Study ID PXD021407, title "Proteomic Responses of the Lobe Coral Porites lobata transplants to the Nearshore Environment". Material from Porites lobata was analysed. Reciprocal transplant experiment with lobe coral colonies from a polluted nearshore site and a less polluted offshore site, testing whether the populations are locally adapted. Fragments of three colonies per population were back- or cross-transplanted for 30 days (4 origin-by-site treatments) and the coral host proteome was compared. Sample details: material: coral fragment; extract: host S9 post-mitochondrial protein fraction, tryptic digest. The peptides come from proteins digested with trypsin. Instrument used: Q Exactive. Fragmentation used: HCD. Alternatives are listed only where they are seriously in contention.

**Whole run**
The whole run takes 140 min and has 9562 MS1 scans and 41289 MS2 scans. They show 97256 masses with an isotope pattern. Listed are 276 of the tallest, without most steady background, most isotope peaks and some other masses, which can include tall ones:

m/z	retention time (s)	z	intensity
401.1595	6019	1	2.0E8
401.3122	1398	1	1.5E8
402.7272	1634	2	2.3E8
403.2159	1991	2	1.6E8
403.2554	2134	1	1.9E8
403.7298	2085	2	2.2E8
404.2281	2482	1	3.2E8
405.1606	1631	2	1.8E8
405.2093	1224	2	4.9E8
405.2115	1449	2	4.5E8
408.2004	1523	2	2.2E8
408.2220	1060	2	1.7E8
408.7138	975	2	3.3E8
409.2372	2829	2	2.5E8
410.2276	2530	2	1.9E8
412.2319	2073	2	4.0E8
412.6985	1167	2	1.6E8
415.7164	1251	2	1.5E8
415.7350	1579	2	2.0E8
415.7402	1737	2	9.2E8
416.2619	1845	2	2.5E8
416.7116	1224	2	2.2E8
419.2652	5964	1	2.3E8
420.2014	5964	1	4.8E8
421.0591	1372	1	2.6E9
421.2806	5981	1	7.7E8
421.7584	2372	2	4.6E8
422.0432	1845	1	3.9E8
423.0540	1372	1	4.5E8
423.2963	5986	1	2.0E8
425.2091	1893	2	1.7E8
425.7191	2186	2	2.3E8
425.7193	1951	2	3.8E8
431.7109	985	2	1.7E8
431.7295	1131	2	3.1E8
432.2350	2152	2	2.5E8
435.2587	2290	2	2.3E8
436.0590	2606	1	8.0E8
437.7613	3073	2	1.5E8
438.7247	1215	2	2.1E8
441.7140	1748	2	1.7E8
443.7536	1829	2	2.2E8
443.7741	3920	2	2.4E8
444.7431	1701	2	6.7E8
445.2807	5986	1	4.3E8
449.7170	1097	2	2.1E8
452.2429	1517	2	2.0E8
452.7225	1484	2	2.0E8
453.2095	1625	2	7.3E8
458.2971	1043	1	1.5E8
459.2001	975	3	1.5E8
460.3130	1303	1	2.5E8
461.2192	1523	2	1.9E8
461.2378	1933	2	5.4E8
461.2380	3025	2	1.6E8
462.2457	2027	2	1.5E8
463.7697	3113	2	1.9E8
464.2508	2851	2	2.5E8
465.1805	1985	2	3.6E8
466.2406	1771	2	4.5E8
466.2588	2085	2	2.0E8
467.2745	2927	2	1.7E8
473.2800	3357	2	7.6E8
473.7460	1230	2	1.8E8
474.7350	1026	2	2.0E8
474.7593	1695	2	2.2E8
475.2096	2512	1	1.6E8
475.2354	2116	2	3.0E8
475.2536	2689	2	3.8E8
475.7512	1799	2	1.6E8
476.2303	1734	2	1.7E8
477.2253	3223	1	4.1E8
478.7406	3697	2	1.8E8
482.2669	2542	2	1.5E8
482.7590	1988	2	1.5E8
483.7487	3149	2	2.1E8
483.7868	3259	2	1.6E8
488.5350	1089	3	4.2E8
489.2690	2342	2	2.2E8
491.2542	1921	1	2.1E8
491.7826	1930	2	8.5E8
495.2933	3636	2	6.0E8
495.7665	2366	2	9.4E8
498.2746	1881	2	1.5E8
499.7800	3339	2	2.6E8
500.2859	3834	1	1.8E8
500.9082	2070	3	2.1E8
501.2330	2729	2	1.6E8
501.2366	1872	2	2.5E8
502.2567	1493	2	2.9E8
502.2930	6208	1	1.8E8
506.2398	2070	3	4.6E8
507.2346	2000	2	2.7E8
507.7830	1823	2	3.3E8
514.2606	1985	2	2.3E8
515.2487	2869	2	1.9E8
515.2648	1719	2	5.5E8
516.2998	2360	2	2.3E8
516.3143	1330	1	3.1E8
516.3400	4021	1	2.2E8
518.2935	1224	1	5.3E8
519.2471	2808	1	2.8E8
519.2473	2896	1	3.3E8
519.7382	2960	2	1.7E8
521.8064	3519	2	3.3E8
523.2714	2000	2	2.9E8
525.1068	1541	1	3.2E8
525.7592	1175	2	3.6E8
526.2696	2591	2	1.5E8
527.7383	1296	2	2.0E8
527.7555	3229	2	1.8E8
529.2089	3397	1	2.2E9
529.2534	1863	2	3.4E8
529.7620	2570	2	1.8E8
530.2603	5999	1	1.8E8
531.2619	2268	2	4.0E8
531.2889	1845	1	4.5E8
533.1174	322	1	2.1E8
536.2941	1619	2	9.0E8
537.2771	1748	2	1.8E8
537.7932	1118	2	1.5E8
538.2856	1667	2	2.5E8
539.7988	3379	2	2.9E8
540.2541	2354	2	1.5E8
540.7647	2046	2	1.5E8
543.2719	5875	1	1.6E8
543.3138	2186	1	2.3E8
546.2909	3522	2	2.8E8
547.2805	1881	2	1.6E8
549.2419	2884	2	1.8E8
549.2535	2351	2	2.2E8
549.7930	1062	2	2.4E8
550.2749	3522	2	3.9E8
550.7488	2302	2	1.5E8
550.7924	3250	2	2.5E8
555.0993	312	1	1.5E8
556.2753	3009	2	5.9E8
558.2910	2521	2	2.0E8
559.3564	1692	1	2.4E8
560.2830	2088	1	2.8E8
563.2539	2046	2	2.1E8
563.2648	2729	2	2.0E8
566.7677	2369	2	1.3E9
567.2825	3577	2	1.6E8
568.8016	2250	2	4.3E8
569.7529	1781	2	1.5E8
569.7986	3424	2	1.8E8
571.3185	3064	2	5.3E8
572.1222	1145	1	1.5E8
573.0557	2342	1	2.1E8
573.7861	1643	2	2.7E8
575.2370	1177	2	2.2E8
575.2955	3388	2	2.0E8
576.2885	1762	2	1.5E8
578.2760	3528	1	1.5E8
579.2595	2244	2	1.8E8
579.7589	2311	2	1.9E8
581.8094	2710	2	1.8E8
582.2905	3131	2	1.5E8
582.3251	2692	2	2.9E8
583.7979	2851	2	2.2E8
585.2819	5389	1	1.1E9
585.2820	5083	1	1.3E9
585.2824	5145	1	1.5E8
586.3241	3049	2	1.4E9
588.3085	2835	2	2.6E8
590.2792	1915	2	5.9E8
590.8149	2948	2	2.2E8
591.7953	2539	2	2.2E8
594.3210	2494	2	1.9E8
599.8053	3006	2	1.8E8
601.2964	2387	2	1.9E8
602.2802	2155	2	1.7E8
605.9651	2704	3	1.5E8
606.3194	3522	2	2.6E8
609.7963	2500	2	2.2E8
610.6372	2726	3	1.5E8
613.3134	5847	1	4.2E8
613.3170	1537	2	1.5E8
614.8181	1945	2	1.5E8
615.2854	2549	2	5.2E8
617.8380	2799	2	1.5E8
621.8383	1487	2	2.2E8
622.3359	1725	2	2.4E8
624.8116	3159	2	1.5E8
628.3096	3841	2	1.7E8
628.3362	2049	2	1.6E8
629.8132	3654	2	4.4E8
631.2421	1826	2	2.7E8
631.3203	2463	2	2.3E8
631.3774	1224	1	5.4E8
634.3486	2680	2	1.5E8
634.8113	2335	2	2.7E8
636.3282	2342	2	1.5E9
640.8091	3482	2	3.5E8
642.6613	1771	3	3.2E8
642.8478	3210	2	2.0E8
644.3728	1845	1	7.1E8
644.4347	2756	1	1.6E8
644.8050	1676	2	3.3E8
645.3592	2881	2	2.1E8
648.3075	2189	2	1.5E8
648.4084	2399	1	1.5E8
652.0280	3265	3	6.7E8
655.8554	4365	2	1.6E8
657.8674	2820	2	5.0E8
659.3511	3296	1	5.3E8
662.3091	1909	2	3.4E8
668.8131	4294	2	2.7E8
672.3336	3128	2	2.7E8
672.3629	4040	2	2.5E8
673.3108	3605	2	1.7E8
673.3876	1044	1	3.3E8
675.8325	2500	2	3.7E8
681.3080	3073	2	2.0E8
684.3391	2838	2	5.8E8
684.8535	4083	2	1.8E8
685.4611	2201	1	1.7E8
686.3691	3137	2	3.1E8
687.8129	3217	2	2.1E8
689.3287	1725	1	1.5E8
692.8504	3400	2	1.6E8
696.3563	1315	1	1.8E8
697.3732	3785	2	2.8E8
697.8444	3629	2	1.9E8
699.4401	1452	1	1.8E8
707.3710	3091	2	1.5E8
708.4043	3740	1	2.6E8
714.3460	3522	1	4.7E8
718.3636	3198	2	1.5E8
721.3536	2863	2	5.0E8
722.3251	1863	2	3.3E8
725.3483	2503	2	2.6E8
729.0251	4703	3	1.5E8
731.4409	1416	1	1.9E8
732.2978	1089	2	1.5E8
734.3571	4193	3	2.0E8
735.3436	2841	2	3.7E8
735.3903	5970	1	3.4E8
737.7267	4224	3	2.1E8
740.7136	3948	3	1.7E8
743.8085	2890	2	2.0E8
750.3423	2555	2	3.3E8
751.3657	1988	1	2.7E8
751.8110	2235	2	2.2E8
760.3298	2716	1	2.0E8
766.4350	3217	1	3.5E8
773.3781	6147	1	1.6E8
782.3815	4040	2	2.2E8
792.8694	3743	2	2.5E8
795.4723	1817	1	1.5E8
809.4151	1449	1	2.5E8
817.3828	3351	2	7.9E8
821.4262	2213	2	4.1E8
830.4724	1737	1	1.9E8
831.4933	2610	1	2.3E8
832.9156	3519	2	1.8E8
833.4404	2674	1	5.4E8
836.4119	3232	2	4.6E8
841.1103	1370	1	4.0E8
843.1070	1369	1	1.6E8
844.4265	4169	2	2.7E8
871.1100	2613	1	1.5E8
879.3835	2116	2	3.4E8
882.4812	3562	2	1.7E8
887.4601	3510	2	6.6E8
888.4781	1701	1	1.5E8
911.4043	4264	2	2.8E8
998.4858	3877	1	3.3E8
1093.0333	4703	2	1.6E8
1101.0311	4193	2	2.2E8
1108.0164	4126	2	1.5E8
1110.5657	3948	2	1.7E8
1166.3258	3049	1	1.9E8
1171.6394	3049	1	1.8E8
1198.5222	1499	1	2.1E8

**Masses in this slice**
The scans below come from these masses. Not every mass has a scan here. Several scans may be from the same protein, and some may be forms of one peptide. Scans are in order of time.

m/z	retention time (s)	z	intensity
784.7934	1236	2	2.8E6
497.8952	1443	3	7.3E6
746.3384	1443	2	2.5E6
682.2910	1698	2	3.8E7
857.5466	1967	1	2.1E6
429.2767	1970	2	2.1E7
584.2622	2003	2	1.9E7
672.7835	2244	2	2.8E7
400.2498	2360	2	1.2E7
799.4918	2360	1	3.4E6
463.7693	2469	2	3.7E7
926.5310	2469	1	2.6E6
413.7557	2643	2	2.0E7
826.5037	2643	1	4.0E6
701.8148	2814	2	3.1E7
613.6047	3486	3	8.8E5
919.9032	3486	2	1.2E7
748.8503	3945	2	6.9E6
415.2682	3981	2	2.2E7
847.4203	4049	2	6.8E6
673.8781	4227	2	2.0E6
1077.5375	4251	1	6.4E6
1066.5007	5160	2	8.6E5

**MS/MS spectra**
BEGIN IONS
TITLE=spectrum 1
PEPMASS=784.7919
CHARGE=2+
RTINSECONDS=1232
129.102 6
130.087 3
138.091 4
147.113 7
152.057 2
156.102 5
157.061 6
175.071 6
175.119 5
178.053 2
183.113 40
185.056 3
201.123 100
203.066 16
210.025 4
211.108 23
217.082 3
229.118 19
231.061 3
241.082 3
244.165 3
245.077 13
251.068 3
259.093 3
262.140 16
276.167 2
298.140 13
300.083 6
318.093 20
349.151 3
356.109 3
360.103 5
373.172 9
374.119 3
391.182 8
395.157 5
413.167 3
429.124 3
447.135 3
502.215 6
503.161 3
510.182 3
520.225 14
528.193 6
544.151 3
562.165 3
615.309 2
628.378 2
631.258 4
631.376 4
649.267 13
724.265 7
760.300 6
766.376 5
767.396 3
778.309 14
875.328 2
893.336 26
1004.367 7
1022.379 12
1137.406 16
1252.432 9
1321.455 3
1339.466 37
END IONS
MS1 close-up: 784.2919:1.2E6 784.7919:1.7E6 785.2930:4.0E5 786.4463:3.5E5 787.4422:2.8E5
Peptide call: EVSDDEDEEEEDK selected as M+1 - 99%
Protein: Histidine kinase/HSP90-like ATPase domain-containing protein (PLOB_00038999, A0ABN8P878)
Peak assignments:
147.11,y1 +K
262.14,y2 +D
391.18,y3 +E
520.23,y4 +E
649.27,y5 +E
778.31,y6 +E
893.34,y7 +D
1022.38,y8 +E
1137.41,y9 +D
1252.43,y10 +D
1339.47,y11 +S
229.12,b2 +EV
129.10,y1-H2O
130.09,y1-NH3
373.17,y3-H2O
502.22,y4-H2O
631.26,y5-H2O
760.30,y6-H2O
875.33,y7-H2O
1004.37,y8-H2O
1321.46,y11-H2O
211.11,b2-H2O
298.14,b3-H2O
413.17,b4-H2O
528.19,b5-H2O
201.12,a2
175.07,int SD-CO
185.06,int SD-H2O
203.07,int SD
217.08,int DE-CO
231.06,int DD
241.08,int EE-H2O
245.08,int DE
259.09,int EE
300.08,int SDD-H2O
318.09,int SDD
356.11,int EDE-H2O
360.10,int DDE
374.12,int EDE
447.14,int SDDE
503.16,int EDEE

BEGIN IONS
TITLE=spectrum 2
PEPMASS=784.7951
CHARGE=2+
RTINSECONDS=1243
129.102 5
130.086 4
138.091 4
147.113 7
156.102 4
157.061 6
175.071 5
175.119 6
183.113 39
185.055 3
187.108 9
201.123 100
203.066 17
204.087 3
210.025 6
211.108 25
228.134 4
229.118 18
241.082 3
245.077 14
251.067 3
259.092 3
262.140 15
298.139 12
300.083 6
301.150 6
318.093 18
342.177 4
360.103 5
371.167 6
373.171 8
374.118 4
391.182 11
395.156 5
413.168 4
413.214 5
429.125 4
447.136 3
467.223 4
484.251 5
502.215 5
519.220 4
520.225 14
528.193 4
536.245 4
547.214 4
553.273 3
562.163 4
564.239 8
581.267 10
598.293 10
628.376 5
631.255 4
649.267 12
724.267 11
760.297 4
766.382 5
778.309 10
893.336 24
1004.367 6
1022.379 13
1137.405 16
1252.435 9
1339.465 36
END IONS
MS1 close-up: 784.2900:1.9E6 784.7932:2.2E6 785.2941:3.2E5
Peptide call: EVSDDEDEEEEDK selected as M+1 - 99%
Protein: Histidine kinase/HSP90-like ATPase domain-containing protein (PLOB_00038999, A0ABN8P878)
Peak assignments:
147.11,y1 +K
262.14,y2 +D
391.18,y3 +E
520.23,y4 +E
649.27,y5 +E
778.31,y6 +E
893.34,y7 +D
1022.38,y8 +E
1137.41,y9 +D
1252.44,y10 +D
1339.47,y11 +S
229.12,b2 +EV
129.10,y1-H2O
130.09,y1-NH3
373.17,y3-H2O
502.22,y4-H2O
631.26,y5-H2O
760.30,y6-H2O
1004.37,y8-H2O
211.11,b2-H2O
298.14,b3-H2O
413.17,b4-H2O
528.19,b5-H2O
201.12,a2
175.07,int SD-CO
185.06,int SD-H2O
187.11,int VS
203.07,int SD
241.08,int EE-H2O
245.08,int DE
259.09,int EE
300.08,int SDD-H2O
318.09,int SDD
360.10,int DDE
374.12,int EDE
447.14,int SDDE

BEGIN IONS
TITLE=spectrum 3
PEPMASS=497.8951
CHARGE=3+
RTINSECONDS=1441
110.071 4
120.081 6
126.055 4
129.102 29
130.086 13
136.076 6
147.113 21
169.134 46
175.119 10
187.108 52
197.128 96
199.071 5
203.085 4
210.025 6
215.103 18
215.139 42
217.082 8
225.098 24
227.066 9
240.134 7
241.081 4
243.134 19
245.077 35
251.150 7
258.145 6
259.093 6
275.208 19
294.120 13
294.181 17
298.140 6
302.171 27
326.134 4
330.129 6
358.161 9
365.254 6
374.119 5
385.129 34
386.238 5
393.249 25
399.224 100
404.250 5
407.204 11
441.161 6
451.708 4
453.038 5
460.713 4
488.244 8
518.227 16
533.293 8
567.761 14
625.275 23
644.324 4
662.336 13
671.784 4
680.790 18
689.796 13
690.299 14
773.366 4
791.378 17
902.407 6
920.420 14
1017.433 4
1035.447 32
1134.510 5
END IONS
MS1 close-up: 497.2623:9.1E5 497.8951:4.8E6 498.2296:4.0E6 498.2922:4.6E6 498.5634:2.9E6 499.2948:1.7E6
Peptide call: IEDVDEEEEEKK - 99%
Protein: Histidine kinase/HSP90-like ATPase domain-containing protein (PLOB_00038999, A0ABN8P878)
Peak assignments:
147.11,y1 +K
275.21,y2 +K
404.25,y3 +E
533.29,y4 +E
662.34,y5 +E
791.38,y6 +E
920.42,y7 +E
460.71,y7^2
1035.45,y8 +D
518.23,y8^2
1134.51,y9 +V
567.76,y9^2
625.28,y10^2 +D
689.80,y11^2 +E
243.13,b2 +IE
358.16,b3 +D
129.10,y1-H2O
130.09,y1-NH3
386.24,y3-H2O
258.15,y4-H2O^2
644.32,y5-H2O
773.37,y6-H2O
902.41,y7-H2O
451.71,y7-H2O^2
1017.43,y8-H2O
680.79,y11-H2O^2
215.14,a2
330.13,int DVD
374.12,int DEE
690.30,y11^2 M+1

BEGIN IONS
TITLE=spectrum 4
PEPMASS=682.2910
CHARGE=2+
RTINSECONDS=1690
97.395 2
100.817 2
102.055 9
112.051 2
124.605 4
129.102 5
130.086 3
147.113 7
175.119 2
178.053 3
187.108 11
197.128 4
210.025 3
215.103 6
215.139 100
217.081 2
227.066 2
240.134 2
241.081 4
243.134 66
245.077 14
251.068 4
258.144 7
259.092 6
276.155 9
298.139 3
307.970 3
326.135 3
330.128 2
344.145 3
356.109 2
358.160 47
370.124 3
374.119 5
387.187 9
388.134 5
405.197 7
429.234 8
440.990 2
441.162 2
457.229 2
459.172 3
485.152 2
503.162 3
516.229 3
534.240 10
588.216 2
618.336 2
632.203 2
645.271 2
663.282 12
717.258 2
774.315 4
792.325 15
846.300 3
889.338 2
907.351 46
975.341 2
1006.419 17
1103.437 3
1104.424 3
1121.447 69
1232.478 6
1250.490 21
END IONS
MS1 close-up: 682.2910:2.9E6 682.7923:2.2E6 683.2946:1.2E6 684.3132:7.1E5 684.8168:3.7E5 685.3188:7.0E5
Compared with scan 3, the neutral mass is about 128.10 Da lighter. The peaks in common include scan 3's b2, b3 and y1. Moved by the same mass: scan 3's y3 to 276.16 (y2 here), y4 to 405.20 (y3 here), y5 to 534.24 (y4 here), y6 to 663.28 (y5 here), y7 to 792.33 (y6 here).
Peptide call: IEDVDEEEEEK - 99%
Protein: Histidine kinase/HSP90-like ATPase domain-containing protein (PLOB_00038999, A0ABN8P878)
Peak assignments:
147.11,y1 +K
276.16,y2 +E
405.20,y3 +E
534.24,y4 +E
663.28,y5 +E
792.33,y6 +E
907.35,y7 +D
1006.42,y8 +V
1121.45,y9 +D
1250.49,y10 +E
243.13,b2 +IE
358.16,b3 +D
457.23,b4 +V
129.10,y1-H2O
130.09,y1-NH3
258.14,y2-H2O
387.19,y3-H2O
516.23,y4-H2O
645.27,y5-H2O
774.32,y6-H2O
889.34,y7-H2O
1103.44,y9-H2O
1104.42,y9-NH3
1232.48,y10-H2O
215.14,a2
429.23,a4
187.11,int DV-CO
215.10,int DV
217.08,int ED-CO
227.07,int ED-H2O
241.08,int EE-H2O
245.08,int ED
259.09,int EE
326.14,int EDV-H2O
330.13,int DVD
344.15,int EDV
356.11,int DEE-H2O
370.12,int EEE-H2O
374.12,int DEE
388.13,int EEE
459.17,int EDVD
503.16,int DEEE
102.06,Imm-E

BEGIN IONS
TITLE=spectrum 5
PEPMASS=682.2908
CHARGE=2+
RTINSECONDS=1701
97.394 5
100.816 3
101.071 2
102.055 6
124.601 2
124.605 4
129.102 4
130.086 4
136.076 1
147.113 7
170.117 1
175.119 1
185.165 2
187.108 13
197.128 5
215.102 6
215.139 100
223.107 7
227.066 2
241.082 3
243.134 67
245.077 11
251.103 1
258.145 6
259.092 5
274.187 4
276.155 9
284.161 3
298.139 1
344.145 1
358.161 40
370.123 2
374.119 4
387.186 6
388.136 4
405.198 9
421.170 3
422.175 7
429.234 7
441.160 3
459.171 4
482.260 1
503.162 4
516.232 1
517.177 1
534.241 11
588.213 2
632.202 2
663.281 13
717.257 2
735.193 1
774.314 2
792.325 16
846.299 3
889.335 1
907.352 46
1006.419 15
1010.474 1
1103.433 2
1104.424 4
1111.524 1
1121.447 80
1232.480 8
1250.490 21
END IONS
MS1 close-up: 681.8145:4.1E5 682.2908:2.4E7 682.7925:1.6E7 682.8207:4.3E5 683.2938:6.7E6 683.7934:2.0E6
The same precursor as scan 4 and at about the same time. Recurring here: scan 4's y3, y4, y5, y6, y7, y8, y9 and y10.
Peptide call: IEDVDEEEEEK - 99%
Protein: Histidine kinase/HSP90-like ATPase domain-containing protein (PLOB_00038999, A0ABN8P878)
Peak assignments:
147.11,y1 +K
276.16,y2 +E
405.20,y3 +E
534.24,y4 +E
663.28,y5 +E
792.33,y6 +E
907.35,y7 +D
1006.42,y8 +V
1121.45,y9 +D
1250.49,y10 +E
243.13,b2 +IE
358.16,b3 +D
129.10,y1-H2O
130.09,y1-NH3
258.15,y2-H2O
387.19,y3-H2O
516.23,y4-H2O
774.31,y6-H2O
889.34,y7-H2O
1103.43,y9-H2O
1104.42,y9-NH3
1232.48,y10-H2O
215.14,a2
187.11,int DV-CO
215.10,int DV
227.07,int ED-H2O
241.08,int EE-H2O
245.08,int ED
259.09,int EE
344.15,int EDV
370.12,int EEE-H2O
374.12,int DEE
388.14,int EEE
459.17,int EDVD
503.16,int DEEE
517.18,int EEEE
102.06,Imm-E

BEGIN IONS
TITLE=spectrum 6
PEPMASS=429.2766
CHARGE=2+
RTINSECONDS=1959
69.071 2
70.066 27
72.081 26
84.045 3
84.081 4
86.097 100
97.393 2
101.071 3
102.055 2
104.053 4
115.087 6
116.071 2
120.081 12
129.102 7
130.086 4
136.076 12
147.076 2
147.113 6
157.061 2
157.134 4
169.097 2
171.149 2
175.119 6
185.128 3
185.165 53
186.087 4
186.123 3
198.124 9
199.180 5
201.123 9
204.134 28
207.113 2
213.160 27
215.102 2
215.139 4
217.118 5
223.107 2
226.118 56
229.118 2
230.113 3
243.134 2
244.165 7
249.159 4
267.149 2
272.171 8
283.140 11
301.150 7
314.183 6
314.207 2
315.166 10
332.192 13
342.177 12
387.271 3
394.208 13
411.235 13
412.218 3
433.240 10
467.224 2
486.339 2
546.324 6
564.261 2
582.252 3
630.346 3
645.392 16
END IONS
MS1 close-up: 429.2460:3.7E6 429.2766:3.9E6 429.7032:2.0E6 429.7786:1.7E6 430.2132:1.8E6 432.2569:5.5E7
Peptide call: IVVITQGK - 99%
Protein: Adenosine kinase (PLOB_00024778, A0ABN8MSJ9)
Peak assignments:
147.11,y1 +K
204.13,y2 +G
332.19,y3 +Q
433.24,y4 +T
546.32,y5 +I
645.39,y6 +V
213.16,b2 +IV
129.10,y1-H2O
130.09,y1-NH3
186.12,y2-H2O
314.18,y3-H2O
315.17,y3-NH3
185.17,a2
186.09,int QG
215.14,int IT
230.11,int TQ
314.21,int VIT
72.08,Imm-V
84.05,Imm-Q-NH3
84.08,Imm-K-NH3
86.10,Imm-L/I
101.07,Imm-Q

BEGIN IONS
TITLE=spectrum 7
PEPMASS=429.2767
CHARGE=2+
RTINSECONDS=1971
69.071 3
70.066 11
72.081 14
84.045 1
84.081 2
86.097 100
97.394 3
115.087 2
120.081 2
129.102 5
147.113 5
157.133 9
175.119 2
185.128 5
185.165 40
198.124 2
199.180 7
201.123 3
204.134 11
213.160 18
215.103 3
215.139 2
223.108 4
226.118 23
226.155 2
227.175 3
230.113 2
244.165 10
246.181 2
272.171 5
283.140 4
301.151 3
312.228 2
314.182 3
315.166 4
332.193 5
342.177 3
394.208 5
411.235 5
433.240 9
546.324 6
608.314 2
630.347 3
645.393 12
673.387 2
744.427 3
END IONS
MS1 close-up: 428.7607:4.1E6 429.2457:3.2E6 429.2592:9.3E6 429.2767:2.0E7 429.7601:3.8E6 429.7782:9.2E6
Same precursor as scan 6 and at about the same time. Shared peaks include that scan's b2, y1, y2, y3, y4, y5 and y6.
Peptide call: IVVITQGK - 99%
Protein: Adenosine kinase (PLOB_00024778, A0ABN8MSJ9)
Peak assignments:
147.11,y1 +K
204.13,y2 +G
332.19,y3 +Q
433.24,y4 +T
546.32,y5 +I
645.39,y6 +V
213.16,b2 +IV
312.23,b3 +V
129.10,y1-H2O
314.18,y3-H2O
315.17,y3-NH3
185.17,a2
215.14,int IT
230.11,int TQ
72.08,Imm-V
84.05,Imm-Q-NH3
84.08,Imm-K-NH3
86.10,Imm-L/I

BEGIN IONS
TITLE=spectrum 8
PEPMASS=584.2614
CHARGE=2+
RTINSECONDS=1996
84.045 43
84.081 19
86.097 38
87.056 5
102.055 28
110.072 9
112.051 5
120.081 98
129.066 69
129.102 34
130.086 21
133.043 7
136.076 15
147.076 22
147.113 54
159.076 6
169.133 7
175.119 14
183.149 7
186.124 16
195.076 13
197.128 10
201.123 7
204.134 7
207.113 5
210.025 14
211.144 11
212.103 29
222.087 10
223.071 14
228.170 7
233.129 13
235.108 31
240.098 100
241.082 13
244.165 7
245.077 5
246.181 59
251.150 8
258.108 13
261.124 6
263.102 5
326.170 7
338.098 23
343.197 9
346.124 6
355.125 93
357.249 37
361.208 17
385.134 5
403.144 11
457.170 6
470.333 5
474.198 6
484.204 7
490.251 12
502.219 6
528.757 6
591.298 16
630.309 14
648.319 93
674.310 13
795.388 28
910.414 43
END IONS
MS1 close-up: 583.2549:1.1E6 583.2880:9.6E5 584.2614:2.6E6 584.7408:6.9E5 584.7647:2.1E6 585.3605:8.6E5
Peptide call: EQDFGTEDVK - 99%
Protein: Adenosine kinase (PLOB_00024778, A0ABN8MSJ9)
Peak assignments:
147.11,y1 +K
246.18,y2 +V
361.21,y3 +D
490.25,y4 +E
591.30,y5 +T
648.32,y6 +G
795.39,y7 +F
910.41,y8 +D
258.11,b2 +EQ
129.10,y1-H2O
130.09,y1-NH3
228.17,y2-H2O
343.20,y3-H2O
630.31,y6-H2O
240.10,b2-H2O
241.08,b2-NH3
355.13,b3-H2O
102.06,a1
159.08,int GT
235.11,int DF-CO
245.08,int ED
263.10,int DF
346.12,int TED
403.14,int GTED
84.05,Imm-E-H2O
84.08,Imm-K-NH3
120.08,Imm-F

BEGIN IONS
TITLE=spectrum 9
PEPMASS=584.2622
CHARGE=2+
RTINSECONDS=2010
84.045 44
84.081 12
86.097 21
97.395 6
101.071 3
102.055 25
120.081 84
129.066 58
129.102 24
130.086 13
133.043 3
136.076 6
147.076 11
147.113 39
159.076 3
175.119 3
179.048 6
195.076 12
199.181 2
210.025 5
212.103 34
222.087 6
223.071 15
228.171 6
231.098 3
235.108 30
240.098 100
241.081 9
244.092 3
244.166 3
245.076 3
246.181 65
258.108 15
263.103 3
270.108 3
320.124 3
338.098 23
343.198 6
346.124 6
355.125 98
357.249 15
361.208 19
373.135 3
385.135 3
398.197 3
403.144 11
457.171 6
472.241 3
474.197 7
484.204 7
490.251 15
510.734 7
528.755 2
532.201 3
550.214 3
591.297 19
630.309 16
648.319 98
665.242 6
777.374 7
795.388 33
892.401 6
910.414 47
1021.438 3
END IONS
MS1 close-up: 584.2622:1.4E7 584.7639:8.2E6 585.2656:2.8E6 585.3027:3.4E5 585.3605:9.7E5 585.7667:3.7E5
Same precursor as scan 8 and at about the same time. Shared peaks include scan 8's y1, y2, y3, y4, y5, y6, y7 and y8.
Peptide call: EQDFGTEDVK - 99%
Protein: Adenosine kinase (PLOB_00024778, A0ABN8MSJ9)
Peak assignments:
147.11,y1 +K
246.18,y2 +V
361.21,y3 +D
490.25,y4 +E
591.30,y5 +T
648.32,y6 +G
795.39,y7 +F
398.20,y7^2
910.41,y8 +D
258.11,b2 +EQ
373.14,b3 +D
129.10,y1-H2O
130.09,y1-NH3
228.17,y2-H2O
343.20,y3-H2O
472.24,y4-H2O
630.31,y6-H2O
777.37,y7-H2O
892.40,y8-H2O
1021.44,y9-NH3
510.73,y9-H2O^2
240.10,b2-H2O
241.08,b2-NH3
355.13,b3-H2O
102.06,a1
159.08,int GT
231.10,int TE
235.11,int DF-CO
244.09,int QD
245.08,int ED
263.10,int DF
320.12,int DFG
346.12,int TED
403.14,int GTED
84.05,Imm-E-H2O
84.08,Imm-K-NH3
101.07,Imm-Q
120.08,Imm-F

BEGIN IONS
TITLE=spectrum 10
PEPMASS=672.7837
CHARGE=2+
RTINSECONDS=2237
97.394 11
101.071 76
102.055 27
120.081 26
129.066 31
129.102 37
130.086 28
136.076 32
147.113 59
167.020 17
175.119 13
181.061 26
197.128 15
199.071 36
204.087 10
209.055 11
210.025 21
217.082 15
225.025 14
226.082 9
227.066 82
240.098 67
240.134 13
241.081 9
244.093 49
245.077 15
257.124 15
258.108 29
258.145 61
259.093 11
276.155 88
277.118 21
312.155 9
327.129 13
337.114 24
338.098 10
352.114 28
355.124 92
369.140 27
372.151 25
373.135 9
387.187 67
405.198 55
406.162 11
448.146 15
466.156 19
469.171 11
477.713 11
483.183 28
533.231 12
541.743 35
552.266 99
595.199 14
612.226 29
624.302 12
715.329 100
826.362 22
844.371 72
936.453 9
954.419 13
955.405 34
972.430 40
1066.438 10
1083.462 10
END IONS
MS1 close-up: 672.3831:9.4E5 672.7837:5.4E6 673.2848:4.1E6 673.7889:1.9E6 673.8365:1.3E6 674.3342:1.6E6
Peptide call: EDQQEYFEEK - 99%
Protein: Histidine kinase/HSP90-like ATPase domain-containing protein (PLOB_00038999, A0ABN8P878)
Peak assignments:
147.11,y1 +K
276.16,y2 +E
405.20,y3 +E
552.27,y4 +F
715.33,y5 +Y
844.37,y6 +E
972.43,y7 +Q
245.08,b2 +ED
373.14,b3 +Q
129.10,y1-H2O
130.09,y1-NH3
258.15,y2-H2O
387.19,y3-H2O
826.36,y6-H2O
954.42,y7-H2O
955.41,y7-NH3
477.71,y7-H2O^2
1083.46,y8-NH3
541.74,y8-H2O^2
227.07,b2-H2O
355.12,b3-H2O
483.18,b4-H2O
612.23,b5-H2O
102.06,a1
217.08,a2
240.10,int QE-H2O
241.08,int EE-H2O
244.09,int DQ
257.12,int QQ
258.11,int QE
259.09,int EE
277.12,int FE
372.15,int DQQ
406.16,int FEE
101.07,Imm-Q
120.08,Imm-F
136.08,Imm-Y

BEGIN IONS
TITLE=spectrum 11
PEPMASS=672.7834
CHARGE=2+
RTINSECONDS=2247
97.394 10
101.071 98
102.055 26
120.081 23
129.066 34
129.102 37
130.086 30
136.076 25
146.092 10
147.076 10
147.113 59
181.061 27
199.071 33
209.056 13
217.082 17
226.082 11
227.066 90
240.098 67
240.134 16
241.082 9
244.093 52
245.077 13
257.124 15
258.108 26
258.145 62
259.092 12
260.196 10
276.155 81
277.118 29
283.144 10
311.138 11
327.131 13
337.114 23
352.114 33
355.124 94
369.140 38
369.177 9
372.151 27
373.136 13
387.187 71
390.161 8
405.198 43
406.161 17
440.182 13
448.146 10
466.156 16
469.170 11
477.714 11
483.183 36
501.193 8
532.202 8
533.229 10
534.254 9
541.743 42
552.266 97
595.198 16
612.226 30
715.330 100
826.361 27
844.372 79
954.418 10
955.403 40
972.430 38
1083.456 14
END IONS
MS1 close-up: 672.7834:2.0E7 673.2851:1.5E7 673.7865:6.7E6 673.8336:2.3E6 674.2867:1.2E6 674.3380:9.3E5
The same precursor as scan 10 and at about the same time. The peaks in common include scan 10's b3, y1, y2, y3, y4, y5, y6 and y7.
Peptide call: EDQQEYFEEK - 99%
Protein: Histidine kinase/HSP90-like ATPase domain-containing protein (PLOB_00038999, A0ABN8P878)
Peak assignments:
147.11,y1 +K
276.16,y2 +E
405.20,y3 +E
552.27,y4 +F
715.33,y5 +Y
844.37,y6 +E
972.43,y7 +Q
245.08,b2 +ED
373.14,b3 +Q
501.19,b4 +Q
129.10,y1-H2O
130.09,y1-NH3
258.15,y2-H2O
387.19,y3-H2O
534.25,y4-H2O
826.36,y6-H2O
954.42,y7-H2O
955.40,y7-NH3
477.71,y7-H2O^2
1083.46,y8-NH3
541.74,y8-H2O^2
227.07,b2-H2O
355.12,b3-H2O
483.18,b4-H2O
612.23,b5-H2O
102.06,a1
217.08,a2
240.10,int QE-H2O
241.08,int EE-H2O
244.09,int DQ
257.12,int QQ
258.11,int QE
259.09,int EE
277.12,int FE
283.14,int YF-CO
311.14,int YF
372.15,int DQQ
406.16,int FEE
440.18,int EYF
101.07,Imm-Q
120.08,Imm-F
136.08,Imm-Y

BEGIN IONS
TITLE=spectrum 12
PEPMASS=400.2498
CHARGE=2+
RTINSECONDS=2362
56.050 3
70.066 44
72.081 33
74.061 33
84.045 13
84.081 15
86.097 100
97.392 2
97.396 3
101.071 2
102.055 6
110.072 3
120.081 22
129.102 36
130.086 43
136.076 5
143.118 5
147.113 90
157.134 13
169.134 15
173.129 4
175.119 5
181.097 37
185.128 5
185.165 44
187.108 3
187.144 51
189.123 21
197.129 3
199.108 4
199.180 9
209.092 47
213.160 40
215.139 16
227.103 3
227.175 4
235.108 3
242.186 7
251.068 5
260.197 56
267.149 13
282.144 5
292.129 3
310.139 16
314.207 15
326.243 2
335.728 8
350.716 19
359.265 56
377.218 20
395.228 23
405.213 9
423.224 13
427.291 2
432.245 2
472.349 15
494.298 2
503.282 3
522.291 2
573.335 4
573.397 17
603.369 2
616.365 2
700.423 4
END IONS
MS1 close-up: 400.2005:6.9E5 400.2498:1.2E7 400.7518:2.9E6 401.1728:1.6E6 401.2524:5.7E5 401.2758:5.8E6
Peptide call: EPTIVIK - 99%
Protein: Adenosine kinase (PLOB_00024778, A0ABN8MSJ9)
Peak assignments:
147.11,y1 +K
260.20,y2 +I
359.27,y3 +V
472.35,y4 +I
573.40,y5 +T
335.73,y6^2 +P
227.10,b2 +EP
129.10,y1-H2O
130.09,y1-NH3
242.19,y2-H2O
209.09,b2-H2O
310.14,b3-H2O
423.22,b4-H2O
522.29,b5-H2O
102.06,a1
199.11,a2
185.17,int IV-CO
187.14,int TI-CO
197.13,int TI-H2O
213.16,int IV
215.14,int TI
314.21,int TIV
326.24,int IVI
427.29,int TIVI
70.07,Imm-P
72.08,Imm-V
74.06,Imm-T
84.05,Imm-E-H2O
84.08,Imm-K-NH3
86.10,Imm-L/I

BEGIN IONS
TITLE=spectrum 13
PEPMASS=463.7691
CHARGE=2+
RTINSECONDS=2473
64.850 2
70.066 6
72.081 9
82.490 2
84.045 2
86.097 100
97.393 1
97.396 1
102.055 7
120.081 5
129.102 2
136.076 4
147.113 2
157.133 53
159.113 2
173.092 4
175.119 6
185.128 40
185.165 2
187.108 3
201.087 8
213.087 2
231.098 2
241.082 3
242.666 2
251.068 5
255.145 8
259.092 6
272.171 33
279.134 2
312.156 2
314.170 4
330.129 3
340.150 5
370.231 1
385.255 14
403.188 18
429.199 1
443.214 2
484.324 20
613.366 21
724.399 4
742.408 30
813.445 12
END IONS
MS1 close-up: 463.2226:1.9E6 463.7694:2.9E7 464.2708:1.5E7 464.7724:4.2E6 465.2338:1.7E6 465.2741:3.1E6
Peptide call: LAEEVLPR - 99%
Protein: Histidine kinase/HSP90-like ATPase domain-containing protein (PLOB_00038999, A0ABN8P878)
Peak assignments:
175.12,y1 +R
272.17,y2 +P
385.26,y3 +L
484.32,y4 +V
242.67,y4^2
613.37,y5 +E
742.41,y6 +E
813.45,y7 +A
185.13,b2 +LA
314.17,b3 +E
443.21,b4 +E
255.15,y2-NH3
724.40,y6-H2O
157.13,a2
173.09,int AE-CO
201.09,int AE
231.10,int EE-CO
241.08,int EE-H2O
259.09,int EE
330.13,int AEE
429.20,int AEEV
70.07,Imm-P
72.08,Imm-V
84.05,Imm-E-H2O
86.10,Imm-L/I
102.06,Imm-E

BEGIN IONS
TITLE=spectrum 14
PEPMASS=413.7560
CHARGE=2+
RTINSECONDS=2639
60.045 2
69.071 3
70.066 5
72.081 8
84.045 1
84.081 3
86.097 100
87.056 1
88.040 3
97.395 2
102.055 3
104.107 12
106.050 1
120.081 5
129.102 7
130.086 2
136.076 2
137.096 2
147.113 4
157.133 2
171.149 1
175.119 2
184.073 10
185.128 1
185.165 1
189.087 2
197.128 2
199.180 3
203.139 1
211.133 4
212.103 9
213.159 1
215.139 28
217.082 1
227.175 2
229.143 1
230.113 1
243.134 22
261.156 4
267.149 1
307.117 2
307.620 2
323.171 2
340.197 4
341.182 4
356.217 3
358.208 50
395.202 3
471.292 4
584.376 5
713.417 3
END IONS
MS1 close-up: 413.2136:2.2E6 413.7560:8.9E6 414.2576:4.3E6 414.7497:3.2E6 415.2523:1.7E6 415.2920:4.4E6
Peptide call: IELIPNK - 99%
Protein: Histidine kinase/HSP90-like ATPase domain-containing protein (PLOB_00038999, A0ABN8P878)
Peak assignments:
147.11,y1 +K
261.16,y2 +N
358.21,y3 +P
471.29,y4 +I
584.38,y5 +L
713.42,y6 +E
243.13,b2 +IE
356.22,b3 +L
129.10,y1-H2O
130.09,y1-NH3
340.20,y3-H2O
341.18,y3-NH3
215.14,a2
199.18,int LI-CO
212.10,int PN
227.18,int LI
70.07,Imm-P
84.05,Imm-E-H2O
84.08,Imm-K-NH3
86.10,Imm-L/I
87.06,Imm-N
102.06,Imm-E

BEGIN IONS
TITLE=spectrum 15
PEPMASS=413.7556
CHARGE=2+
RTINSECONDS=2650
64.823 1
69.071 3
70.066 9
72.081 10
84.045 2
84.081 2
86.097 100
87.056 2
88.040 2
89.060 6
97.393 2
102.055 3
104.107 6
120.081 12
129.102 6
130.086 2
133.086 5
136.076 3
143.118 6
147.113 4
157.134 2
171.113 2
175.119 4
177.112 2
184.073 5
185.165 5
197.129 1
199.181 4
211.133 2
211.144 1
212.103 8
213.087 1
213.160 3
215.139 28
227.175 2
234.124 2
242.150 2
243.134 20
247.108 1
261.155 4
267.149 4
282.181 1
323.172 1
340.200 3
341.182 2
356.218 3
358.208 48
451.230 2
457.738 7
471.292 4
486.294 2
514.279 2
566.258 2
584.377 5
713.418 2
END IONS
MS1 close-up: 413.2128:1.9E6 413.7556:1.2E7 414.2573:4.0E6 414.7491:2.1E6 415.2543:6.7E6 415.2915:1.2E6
The same precursor as scan 14 and at about the same time. Shared peaks include scan 14's b2, b3, y1, y2, y3, y4, y5 and y6.
Peptide call: IELIPNK - 99%
Protein: Histidine kinase/HSP90-like ATPase domain-containing protein (PLOB_00038999, A0ABN8P878)
Peak assignments:
147.11,y1 +K
261.16,y2 +N
358.21,y3 +P
471.29,y4 +I
584.38,y5 +L
713.42,y6 +E
243.13,b2 +IE
356.22,b3 +L
129.10,y1-H2O
130.09,y1-NH3
340.20,y3-H2O
341.18,y3-NH3
215.14,a2
199.18,int LI-CO
211.14,int IP
212.10,int PN
227.18,int LI
70.07,Imm-P
84.05,Imm-E-H2O
84.08,Imm-K-NH3
86.10,Imm-L/I
87.06,Imm-N
102.06,Imm-E

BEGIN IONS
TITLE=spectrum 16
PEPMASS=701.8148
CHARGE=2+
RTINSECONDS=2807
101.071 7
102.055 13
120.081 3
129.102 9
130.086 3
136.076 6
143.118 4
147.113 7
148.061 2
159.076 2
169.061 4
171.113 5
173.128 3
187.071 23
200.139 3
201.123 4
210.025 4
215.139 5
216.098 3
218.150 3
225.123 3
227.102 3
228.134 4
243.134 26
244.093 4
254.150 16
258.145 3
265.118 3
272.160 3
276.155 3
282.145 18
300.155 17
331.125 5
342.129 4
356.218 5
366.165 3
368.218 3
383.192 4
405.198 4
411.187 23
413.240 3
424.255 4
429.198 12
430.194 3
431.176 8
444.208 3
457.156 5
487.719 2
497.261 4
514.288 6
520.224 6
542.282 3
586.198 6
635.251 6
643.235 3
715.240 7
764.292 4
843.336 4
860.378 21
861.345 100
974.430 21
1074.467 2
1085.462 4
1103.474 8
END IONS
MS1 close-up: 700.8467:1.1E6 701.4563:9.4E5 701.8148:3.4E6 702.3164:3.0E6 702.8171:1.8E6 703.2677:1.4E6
Peptide call: EGLELPEDDEEK - 99%
Protein: Histidine kinase/HSP90-like ATPase domain-containing protein (PLOB_00038999, A0ABN8P878)
Peak assignments:
147.11,y1 +K
276.16,y2 +E
405.20,y3 +E
520.22,y4 +D
635.25,y5 +D
764.29,y6 +E
861.35,y7 +P
431.18,y7^2
974.43,y8 +L
487.72,y8^2
1103.47,y9 +E
187.07,b2 +EG
300.16,b3 +L
429.20,b4 +E
542.28,b5 +L
129.10,y1-H2O
130.09,y1-NH3
258.15,y2-H2O
843.34,y7-H2O
1085.46,y9-H2O
169.06,b2-H2O
282.15,b3-H2O
411.19,b4-H2O
102.06,a1
159.08,a2
272.16,a3
514.29,a5
143.12,int GL-CO
171.11,int GL
215.14,int LE-CO
225.12,int LE-H2O
227.10,int PE
243.13,int LE
342.13,int PED
356.22,int LEL
413.24,int GLEL
457.16,int PEDD
586.20,int PEDDE
715.24,int PEDDEE

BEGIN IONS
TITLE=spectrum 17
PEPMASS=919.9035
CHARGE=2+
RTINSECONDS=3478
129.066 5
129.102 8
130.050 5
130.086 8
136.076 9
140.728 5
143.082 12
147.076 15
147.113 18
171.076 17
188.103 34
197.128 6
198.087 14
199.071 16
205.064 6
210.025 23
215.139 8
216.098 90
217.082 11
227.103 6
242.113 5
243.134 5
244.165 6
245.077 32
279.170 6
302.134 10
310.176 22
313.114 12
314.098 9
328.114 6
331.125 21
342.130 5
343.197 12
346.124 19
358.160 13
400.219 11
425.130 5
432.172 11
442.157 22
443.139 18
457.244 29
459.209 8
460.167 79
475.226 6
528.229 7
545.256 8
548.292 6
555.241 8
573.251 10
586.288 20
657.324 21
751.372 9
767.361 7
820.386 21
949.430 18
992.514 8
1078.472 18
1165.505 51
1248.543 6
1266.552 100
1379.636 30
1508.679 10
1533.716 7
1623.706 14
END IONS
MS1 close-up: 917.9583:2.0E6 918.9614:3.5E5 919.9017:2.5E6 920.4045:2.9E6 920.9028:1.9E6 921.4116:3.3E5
Peptide call: NTDEITSEEYAEFYK - 99%
Protein: Histidine kinase/HSP90-like ATPase domain-containing protein (PLOB_00038999, A0ABN8P878)
Peak assignments:
147.11,y1 +K
310.18,y2 +Y
457.24,y3 +F
586.29,y4 +E
657.32,y5 +A
820.39,y6 +Y
949.43,y7 +E
1078.47,y8 +E
1165.51,y9 +S
1266.55,y10 +T
1379.64,y11 +I
1508.68,y12 +E
1623.71,y13 +D
216.10,b2 +NT
331.13,b3 +D
460.17,b4 +E
573.25,b5 +I
129.10,y1-H2O
130.09,y1-NH3
1248.54,y10-H2O
198.09,b2-H2O
199.07,b2-NH3
313.11,b3-H2O
314.10,b3-NH3
442.16,b4-H2O
443.14,b4-NH3
555.24,b5-H2O
188.10,a2
432.17,a4
545.26,a5
197.13,int IT-H2O
215.14,int IT
217.08,int TD
243.13,int EI
245.08,int DE
328.11,int TDE-H2O
346.12,int TDE
358.16,int DEI
459.21,int TDEI
136.08,Imm-Y

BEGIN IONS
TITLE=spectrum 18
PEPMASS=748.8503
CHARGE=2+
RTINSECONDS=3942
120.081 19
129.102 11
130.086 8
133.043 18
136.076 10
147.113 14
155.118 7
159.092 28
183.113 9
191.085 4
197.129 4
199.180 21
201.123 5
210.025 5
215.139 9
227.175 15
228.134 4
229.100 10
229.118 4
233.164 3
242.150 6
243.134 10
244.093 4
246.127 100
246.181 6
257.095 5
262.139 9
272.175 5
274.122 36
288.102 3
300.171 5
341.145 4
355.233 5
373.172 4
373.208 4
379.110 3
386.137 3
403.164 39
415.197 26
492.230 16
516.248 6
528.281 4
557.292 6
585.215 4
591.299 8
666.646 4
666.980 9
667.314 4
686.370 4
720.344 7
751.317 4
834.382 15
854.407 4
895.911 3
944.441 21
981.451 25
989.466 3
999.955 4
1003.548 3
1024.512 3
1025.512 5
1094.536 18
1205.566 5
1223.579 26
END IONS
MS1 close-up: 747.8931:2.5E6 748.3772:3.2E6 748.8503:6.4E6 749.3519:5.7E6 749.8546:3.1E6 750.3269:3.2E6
Peptide call: C(+57.02)LELFNEVTEDK - 99%
Protein: Histidine kinase/HSP90-like ATPase domain-containing protein (PLOB_00038999, A0ABN8P878)
Peak assignments:
147.11,y1 +K
262.14,y2 +D
492.23,y4 +TE
591.30,y5 +V
720.34,y6 +E
834.38,y7 +N
981.45,y8 +F
1094.54,y9 +L
1223.58,y10 +E
274.12,b2 +C(+57.02)L
403.16,b3 +E
516.25,b4 +L
129.10,y1-H2O
130.09,y1-NH3
373.17,y3-H2O
1205.57,y10-H2O
133.04,a1
246.13,a2
183.11,int VT-H2O
201.12,int VT
215.14,int LE-CO
229.12,int EV
243.13,int LE
244.09,int NE
120.08,Imm-F

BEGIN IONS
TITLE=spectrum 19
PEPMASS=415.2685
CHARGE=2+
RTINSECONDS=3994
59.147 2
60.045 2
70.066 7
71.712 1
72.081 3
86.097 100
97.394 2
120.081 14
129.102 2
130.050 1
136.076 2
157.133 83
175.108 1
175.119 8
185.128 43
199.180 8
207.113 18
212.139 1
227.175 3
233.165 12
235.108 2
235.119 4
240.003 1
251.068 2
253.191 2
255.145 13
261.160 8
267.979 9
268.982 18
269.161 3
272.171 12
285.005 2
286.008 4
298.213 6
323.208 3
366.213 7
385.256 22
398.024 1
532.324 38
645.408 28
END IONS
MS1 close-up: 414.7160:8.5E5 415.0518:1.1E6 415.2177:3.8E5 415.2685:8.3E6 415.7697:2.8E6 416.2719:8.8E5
Peptide call: ALLFLPR - 75%
Protein: Histidine kinase/HSP90-like ATPase domain-containing protein (PLOB_00038999, A0ABN8P878), if the peptide is right
Peak assignments:
175.12,y1 +R
272.17,y2 +P
385.26,y3 +L
532.32,y4 +F
645.41,y5 +L
323.21,y5^2
185.13,b2 +AL
298.21,b3 +L
255.15,y2-NH3
157.13,a2
199.18,int LL-CO
227.18,int LL
233.17,int LF-CO
261.16,int LF
70.07,Imm-P
86.10,Imm-L/I
120.08,Imm-F

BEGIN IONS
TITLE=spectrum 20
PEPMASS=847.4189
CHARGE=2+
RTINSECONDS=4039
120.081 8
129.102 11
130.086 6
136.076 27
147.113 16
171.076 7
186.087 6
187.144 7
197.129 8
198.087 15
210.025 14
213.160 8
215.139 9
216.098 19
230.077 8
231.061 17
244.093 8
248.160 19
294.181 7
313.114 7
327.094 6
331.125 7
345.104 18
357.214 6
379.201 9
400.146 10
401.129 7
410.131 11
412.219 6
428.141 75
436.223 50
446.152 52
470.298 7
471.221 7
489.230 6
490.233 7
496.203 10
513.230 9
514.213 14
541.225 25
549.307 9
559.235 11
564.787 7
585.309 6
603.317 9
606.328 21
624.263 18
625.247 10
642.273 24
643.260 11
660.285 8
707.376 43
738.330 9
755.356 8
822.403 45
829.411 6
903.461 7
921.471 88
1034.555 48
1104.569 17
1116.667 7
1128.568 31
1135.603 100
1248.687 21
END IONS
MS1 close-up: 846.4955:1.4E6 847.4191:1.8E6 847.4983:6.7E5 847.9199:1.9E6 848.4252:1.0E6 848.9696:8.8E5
Peptide call: DDNTLTIVDTGIGMTK - 99%
Protein: Histidine kinase/HSP90-like ATPase domain-containing protein (PLOB_00038999, A0ABN8P878)
Peak assignments:
147.11,y1 +K
248.16,y2 +T
379.20,y3 +M
436.22,y4 +G
549.31,y5 +I
606.33,y6 +G
707.38,y7 +T
822.40,y8 +D
921.47,y9 +V
1034.56,y10 +I
1135.60,y11 +T
1248.69,y12 +L
231.06,b2 +DD
345.10,b3 +N
446.15,b4 +T
559.24,b5 +L
660.29,b6 +T
129.10,y1-H2O
130.09,y1-NH3
903.46,y9-H2O
327.09,b3-H2O
428.14,b4-H2O
541.23,b5-H2O
642.27,b6-H2O
643.26,b6-NH3
755.36,b7-H2O
187.14,int TL-CO
197.13,int TL-H2O
198.09,int NT-H2O
213.16,int IV
215.14,int TL
216.10,int NT
230.08,int DN
313.11,int DNT-H2O
331.13,int DNT

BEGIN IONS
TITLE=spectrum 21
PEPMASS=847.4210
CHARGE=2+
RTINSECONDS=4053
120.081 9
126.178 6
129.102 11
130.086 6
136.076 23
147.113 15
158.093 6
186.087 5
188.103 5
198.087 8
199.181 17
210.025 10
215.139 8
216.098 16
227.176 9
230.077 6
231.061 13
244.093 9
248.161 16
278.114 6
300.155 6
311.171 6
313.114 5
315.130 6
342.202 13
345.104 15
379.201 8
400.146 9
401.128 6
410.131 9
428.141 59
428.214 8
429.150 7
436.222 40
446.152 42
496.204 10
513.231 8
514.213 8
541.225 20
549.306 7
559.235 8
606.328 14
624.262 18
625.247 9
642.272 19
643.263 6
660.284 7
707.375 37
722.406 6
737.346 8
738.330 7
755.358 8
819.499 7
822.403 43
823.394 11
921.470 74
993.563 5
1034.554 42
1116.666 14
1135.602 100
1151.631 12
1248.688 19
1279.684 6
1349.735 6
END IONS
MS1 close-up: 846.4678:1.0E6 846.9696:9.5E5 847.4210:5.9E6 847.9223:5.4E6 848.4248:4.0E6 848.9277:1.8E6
The same precursor as scan 20 and at about the same time. The peaks in common include that scan's y5, y6, y7, y8, y9, y10, y11 and y12.
Peptide call: DDNTLTIVDTGIGMTK - 99%
Protein: Histidine kinase/HSP90-like ATPase domain-containing protein (PLOB_00038999, A0ABN8P878)
Peak assignments:
147.11,y1 +K
248.16,y2 +T
379.20,y3 +M
436.22,y4 +G
549.31,y5 +I
606.33,y6 +G
707.38,y7 +T
822.40,y8 +D
921.47,y9 +V
1034.55,y10 +I
1135.60,y11 +T
1248.69,y12 +L
1349.74,y13 +T
231.06,b2 +DD
345.10,b3 +N
446.15,b4 +T
559.24,b5 +L
660.28,b6 +T
129.10,y1-H2O
130.09,y1-NH3
428.14,b4-H2O
541.23,b5-H2O
642.27,b6-H2O
643.26,b6-NH3
755.36,b7-H2O
188.10,int NT-CO
198.09,int NT-H2O
215.14,int TL
216.10,int NT
230.08,int DN

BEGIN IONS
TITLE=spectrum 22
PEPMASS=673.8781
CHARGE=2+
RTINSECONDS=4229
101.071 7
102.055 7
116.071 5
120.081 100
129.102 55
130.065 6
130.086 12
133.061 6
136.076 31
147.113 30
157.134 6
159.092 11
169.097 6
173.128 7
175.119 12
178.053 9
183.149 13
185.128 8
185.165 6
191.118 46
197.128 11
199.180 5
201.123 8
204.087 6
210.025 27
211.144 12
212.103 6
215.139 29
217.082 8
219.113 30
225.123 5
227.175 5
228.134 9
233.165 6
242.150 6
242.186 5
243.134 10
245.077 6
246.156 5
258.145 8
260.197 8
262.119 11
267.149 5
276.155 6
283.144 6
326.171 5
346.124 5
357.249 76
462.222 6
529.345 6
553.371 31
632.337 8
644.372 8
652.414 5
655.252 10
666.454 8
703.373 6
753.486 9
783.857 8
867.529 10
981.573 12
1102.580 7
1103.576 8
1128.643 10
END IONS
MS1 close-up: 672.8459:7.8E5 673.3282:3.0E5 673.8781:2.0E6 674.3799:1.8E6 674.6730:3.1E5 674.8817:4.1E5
Peptide call: AFFNNSLPVPLK - 99%
Protein: Transglutaminase-like domain-containing protein (PLOB_00025069, A0ABN8MRX4)
Peak assignments:
147.11,y1 +K
260.20,y2 +L
357.25,y3 +P
553.37,y5 +PV
666.45,y6 +L
753.49,y7 +S
867.53,y8 +N
981.57,y9 +N
1128.64,y10 +F
219.11,b2 +AF
129.10,y1-H2O
130.09,y1-NH3
242.19,y2-H2O
191.12,a2
173.13,int SL-CO
183.15,int LP-CO
197.13,int PV
201.12,int SL
211.14,int LP
262.12,int FN
120.08,Imm-F

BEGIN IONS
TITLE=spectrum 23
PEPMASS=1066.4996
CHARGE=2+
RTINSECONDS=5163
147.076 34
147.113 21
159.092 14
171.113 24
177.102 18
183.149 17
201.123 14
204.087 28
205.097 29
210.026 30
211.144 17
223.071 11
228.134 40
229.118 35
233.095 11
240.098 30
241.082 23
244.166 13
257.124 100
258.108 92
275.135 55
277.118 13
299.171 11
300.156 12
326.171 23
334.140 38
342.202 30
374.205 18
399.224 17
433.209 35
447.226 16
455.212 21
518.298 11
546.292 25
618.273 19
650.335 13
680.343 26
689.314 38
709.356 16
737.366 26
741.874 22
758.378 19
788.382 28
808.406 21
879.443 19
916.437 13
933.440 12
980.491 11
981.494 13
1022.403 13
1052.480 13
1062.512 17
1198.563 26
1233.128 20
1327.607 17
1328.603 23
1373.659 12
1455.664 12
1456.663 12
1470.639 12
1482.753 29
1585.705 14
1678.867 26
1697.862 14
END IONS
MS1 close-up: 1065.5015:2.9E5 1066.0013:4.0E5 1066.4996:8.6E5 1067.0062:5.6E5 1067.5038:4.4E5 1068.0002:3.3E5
Peptide call: GFEVLYMTEPIDEYAVQQ - 99%
Protein: Histidine kinase/HSP90-like ATPase domain-containing protein (PLOB_00038999, A0ABN8P878)
Peak assignments:
147.08,y1 +Q
275.14,y2 +Q
374.21,y3 +V
1062.51,y9
205.10,b2 +GF
334.14,b3 +E
433.21,b4 +V
546.29,b5 +L
709.36,b6 +Y
257.12,y2-H2O
258.11,y2-NH3
1052.48,b9-H2O
177.10,a2
518.30,a5
299.17,int AVQ
326.17,int PID
342.20,int EVL
455.21,int EPID
618.27,int PIDEY
689.31,int PIDEYA

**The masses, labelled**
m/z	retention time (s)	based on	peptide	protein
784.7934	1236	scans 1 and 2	EVSDDEDEEEEDK selected as M+1	Histidine kinase/HSP90-like ATPase domain-containing protein (A0ABN8P878)
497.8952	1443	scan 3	IEDVDEEEEEKK	Histidine kinase/HSP90-like ATPase domain-containing protein (A0ABN8P878)
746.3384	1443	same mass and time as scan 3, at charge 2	IEDVDEEEEEKK	Histidine kinase/HSP90-like ATPase domain-containing protein (A0ABN8P878)
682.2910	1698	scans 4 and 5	IEDVDEEEEEK	Histidine kinase/HSP90-like ATPase domain-containing protein (A0ABN8P878)
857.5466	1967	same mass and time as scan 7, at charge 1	IVVITQGK	Adenosine kinase (A0ABN8MSJ9)
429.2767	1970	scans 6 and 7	IVVITQGK	Adenosine kinase (A0ABN8MSJ9)
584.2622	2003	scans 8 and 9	EQDFGTEDVK	Adenosine kinase (A0ABN8MSJ9)
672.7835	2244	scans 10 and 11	EDQQEYFEEK	Histidine kinase/HSP90-like ATPase domain-containing protein (A0ABN8P878)
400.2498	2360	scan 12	EPTIVIK	Adenosine kinase (A0ABN8MSJ9)
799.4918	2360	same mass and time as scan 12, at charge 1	EPTIVIK	Adenosine kinase (A0ABN8MSJ9)
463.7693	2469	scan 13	LAEEVLPR	Histidine kinase/HSP90-like ATPase domain-containing protein (A0ABN8P878)
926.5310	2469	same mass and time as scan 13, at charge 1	LAEEVLPR	Histidine kinase/HSP90-like ATPase domain-containing protein (A0ABN8P878)
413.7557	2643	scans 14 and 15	IELIPNK	Histidine kinase/HSP90-like ATPase domain-containing protein (A0ABN8P878)
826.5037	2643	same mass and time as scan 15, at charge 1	IELIPNK	Histidine kinase/HSP90-like ATPase domain-containing protein (A0ABN8P878)
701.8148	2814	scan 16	EGLELPEDDEEK	Histidine kinase/HSP90-like ATPase domain-containing protein (A0ABN8P878)
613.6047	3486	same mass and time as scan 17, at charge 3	NTDEITSEEYAEFYK	Histidine kinase/HSP90-like ATPase domain-containing protein (A0ABN8P878)
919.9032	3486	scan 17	NTDEITSEEYAEFYK	Histidine kinase/HSP90-like ATPase domain-containing protein (A0ABN8P878)
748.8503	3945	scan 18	C(+57.02)LELFNEVTEDK	Histidine kinase/HSP90-like ATPase domain-containing protein (A0ABN8P878)
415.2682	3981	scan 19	ALLFLPR (uncertain)	Histidine kinase/HSP90-like ATPase domain-containing protein (A0ABN8P878), if the peptide is right
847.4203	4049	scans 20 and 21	DDNTLTIVDTGIGMTK	Histidine kinase/HSP90-like ATPase domain-containing protein (A0ABN8P878)
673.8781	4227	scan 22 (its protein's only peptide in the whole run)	AFFNNSLPVPLK	Transglutaminase-like domain-containing protein (A0ABN8MRX4) (rests on one peptide)
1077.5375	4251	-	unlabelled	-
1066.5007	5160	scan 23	GFEVLYMTEPIDEYAVQQ	Histidine kinase/HSP90-like ATPase domain-containing protein (A0ABN8P878)

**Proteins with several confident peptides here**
- Scans 1, 2, 3, 4, 5, 10, 11, 13, 14, 15, 16, 17, 18, 20, 21 and 23: 11 peptides of Histidine kinase/HSP90-like ATPase domain-containing protein (PLOB_00038999, A0ABN8P878). These scans cover residues 77-99, 174-181, 191-200, 228-240, 254-265, 293-307, 412-423, 507-524 and 539-550 of its 748 residues. Scan 19 may belong here too.
- Scans 6, 7, 8, 9 and 12: 3 peptides of Adenosine kinase (PLOB_00024778, A0ABN8MSJ9). These scans cover residues 50-59 and 78-92 of its 392 residues.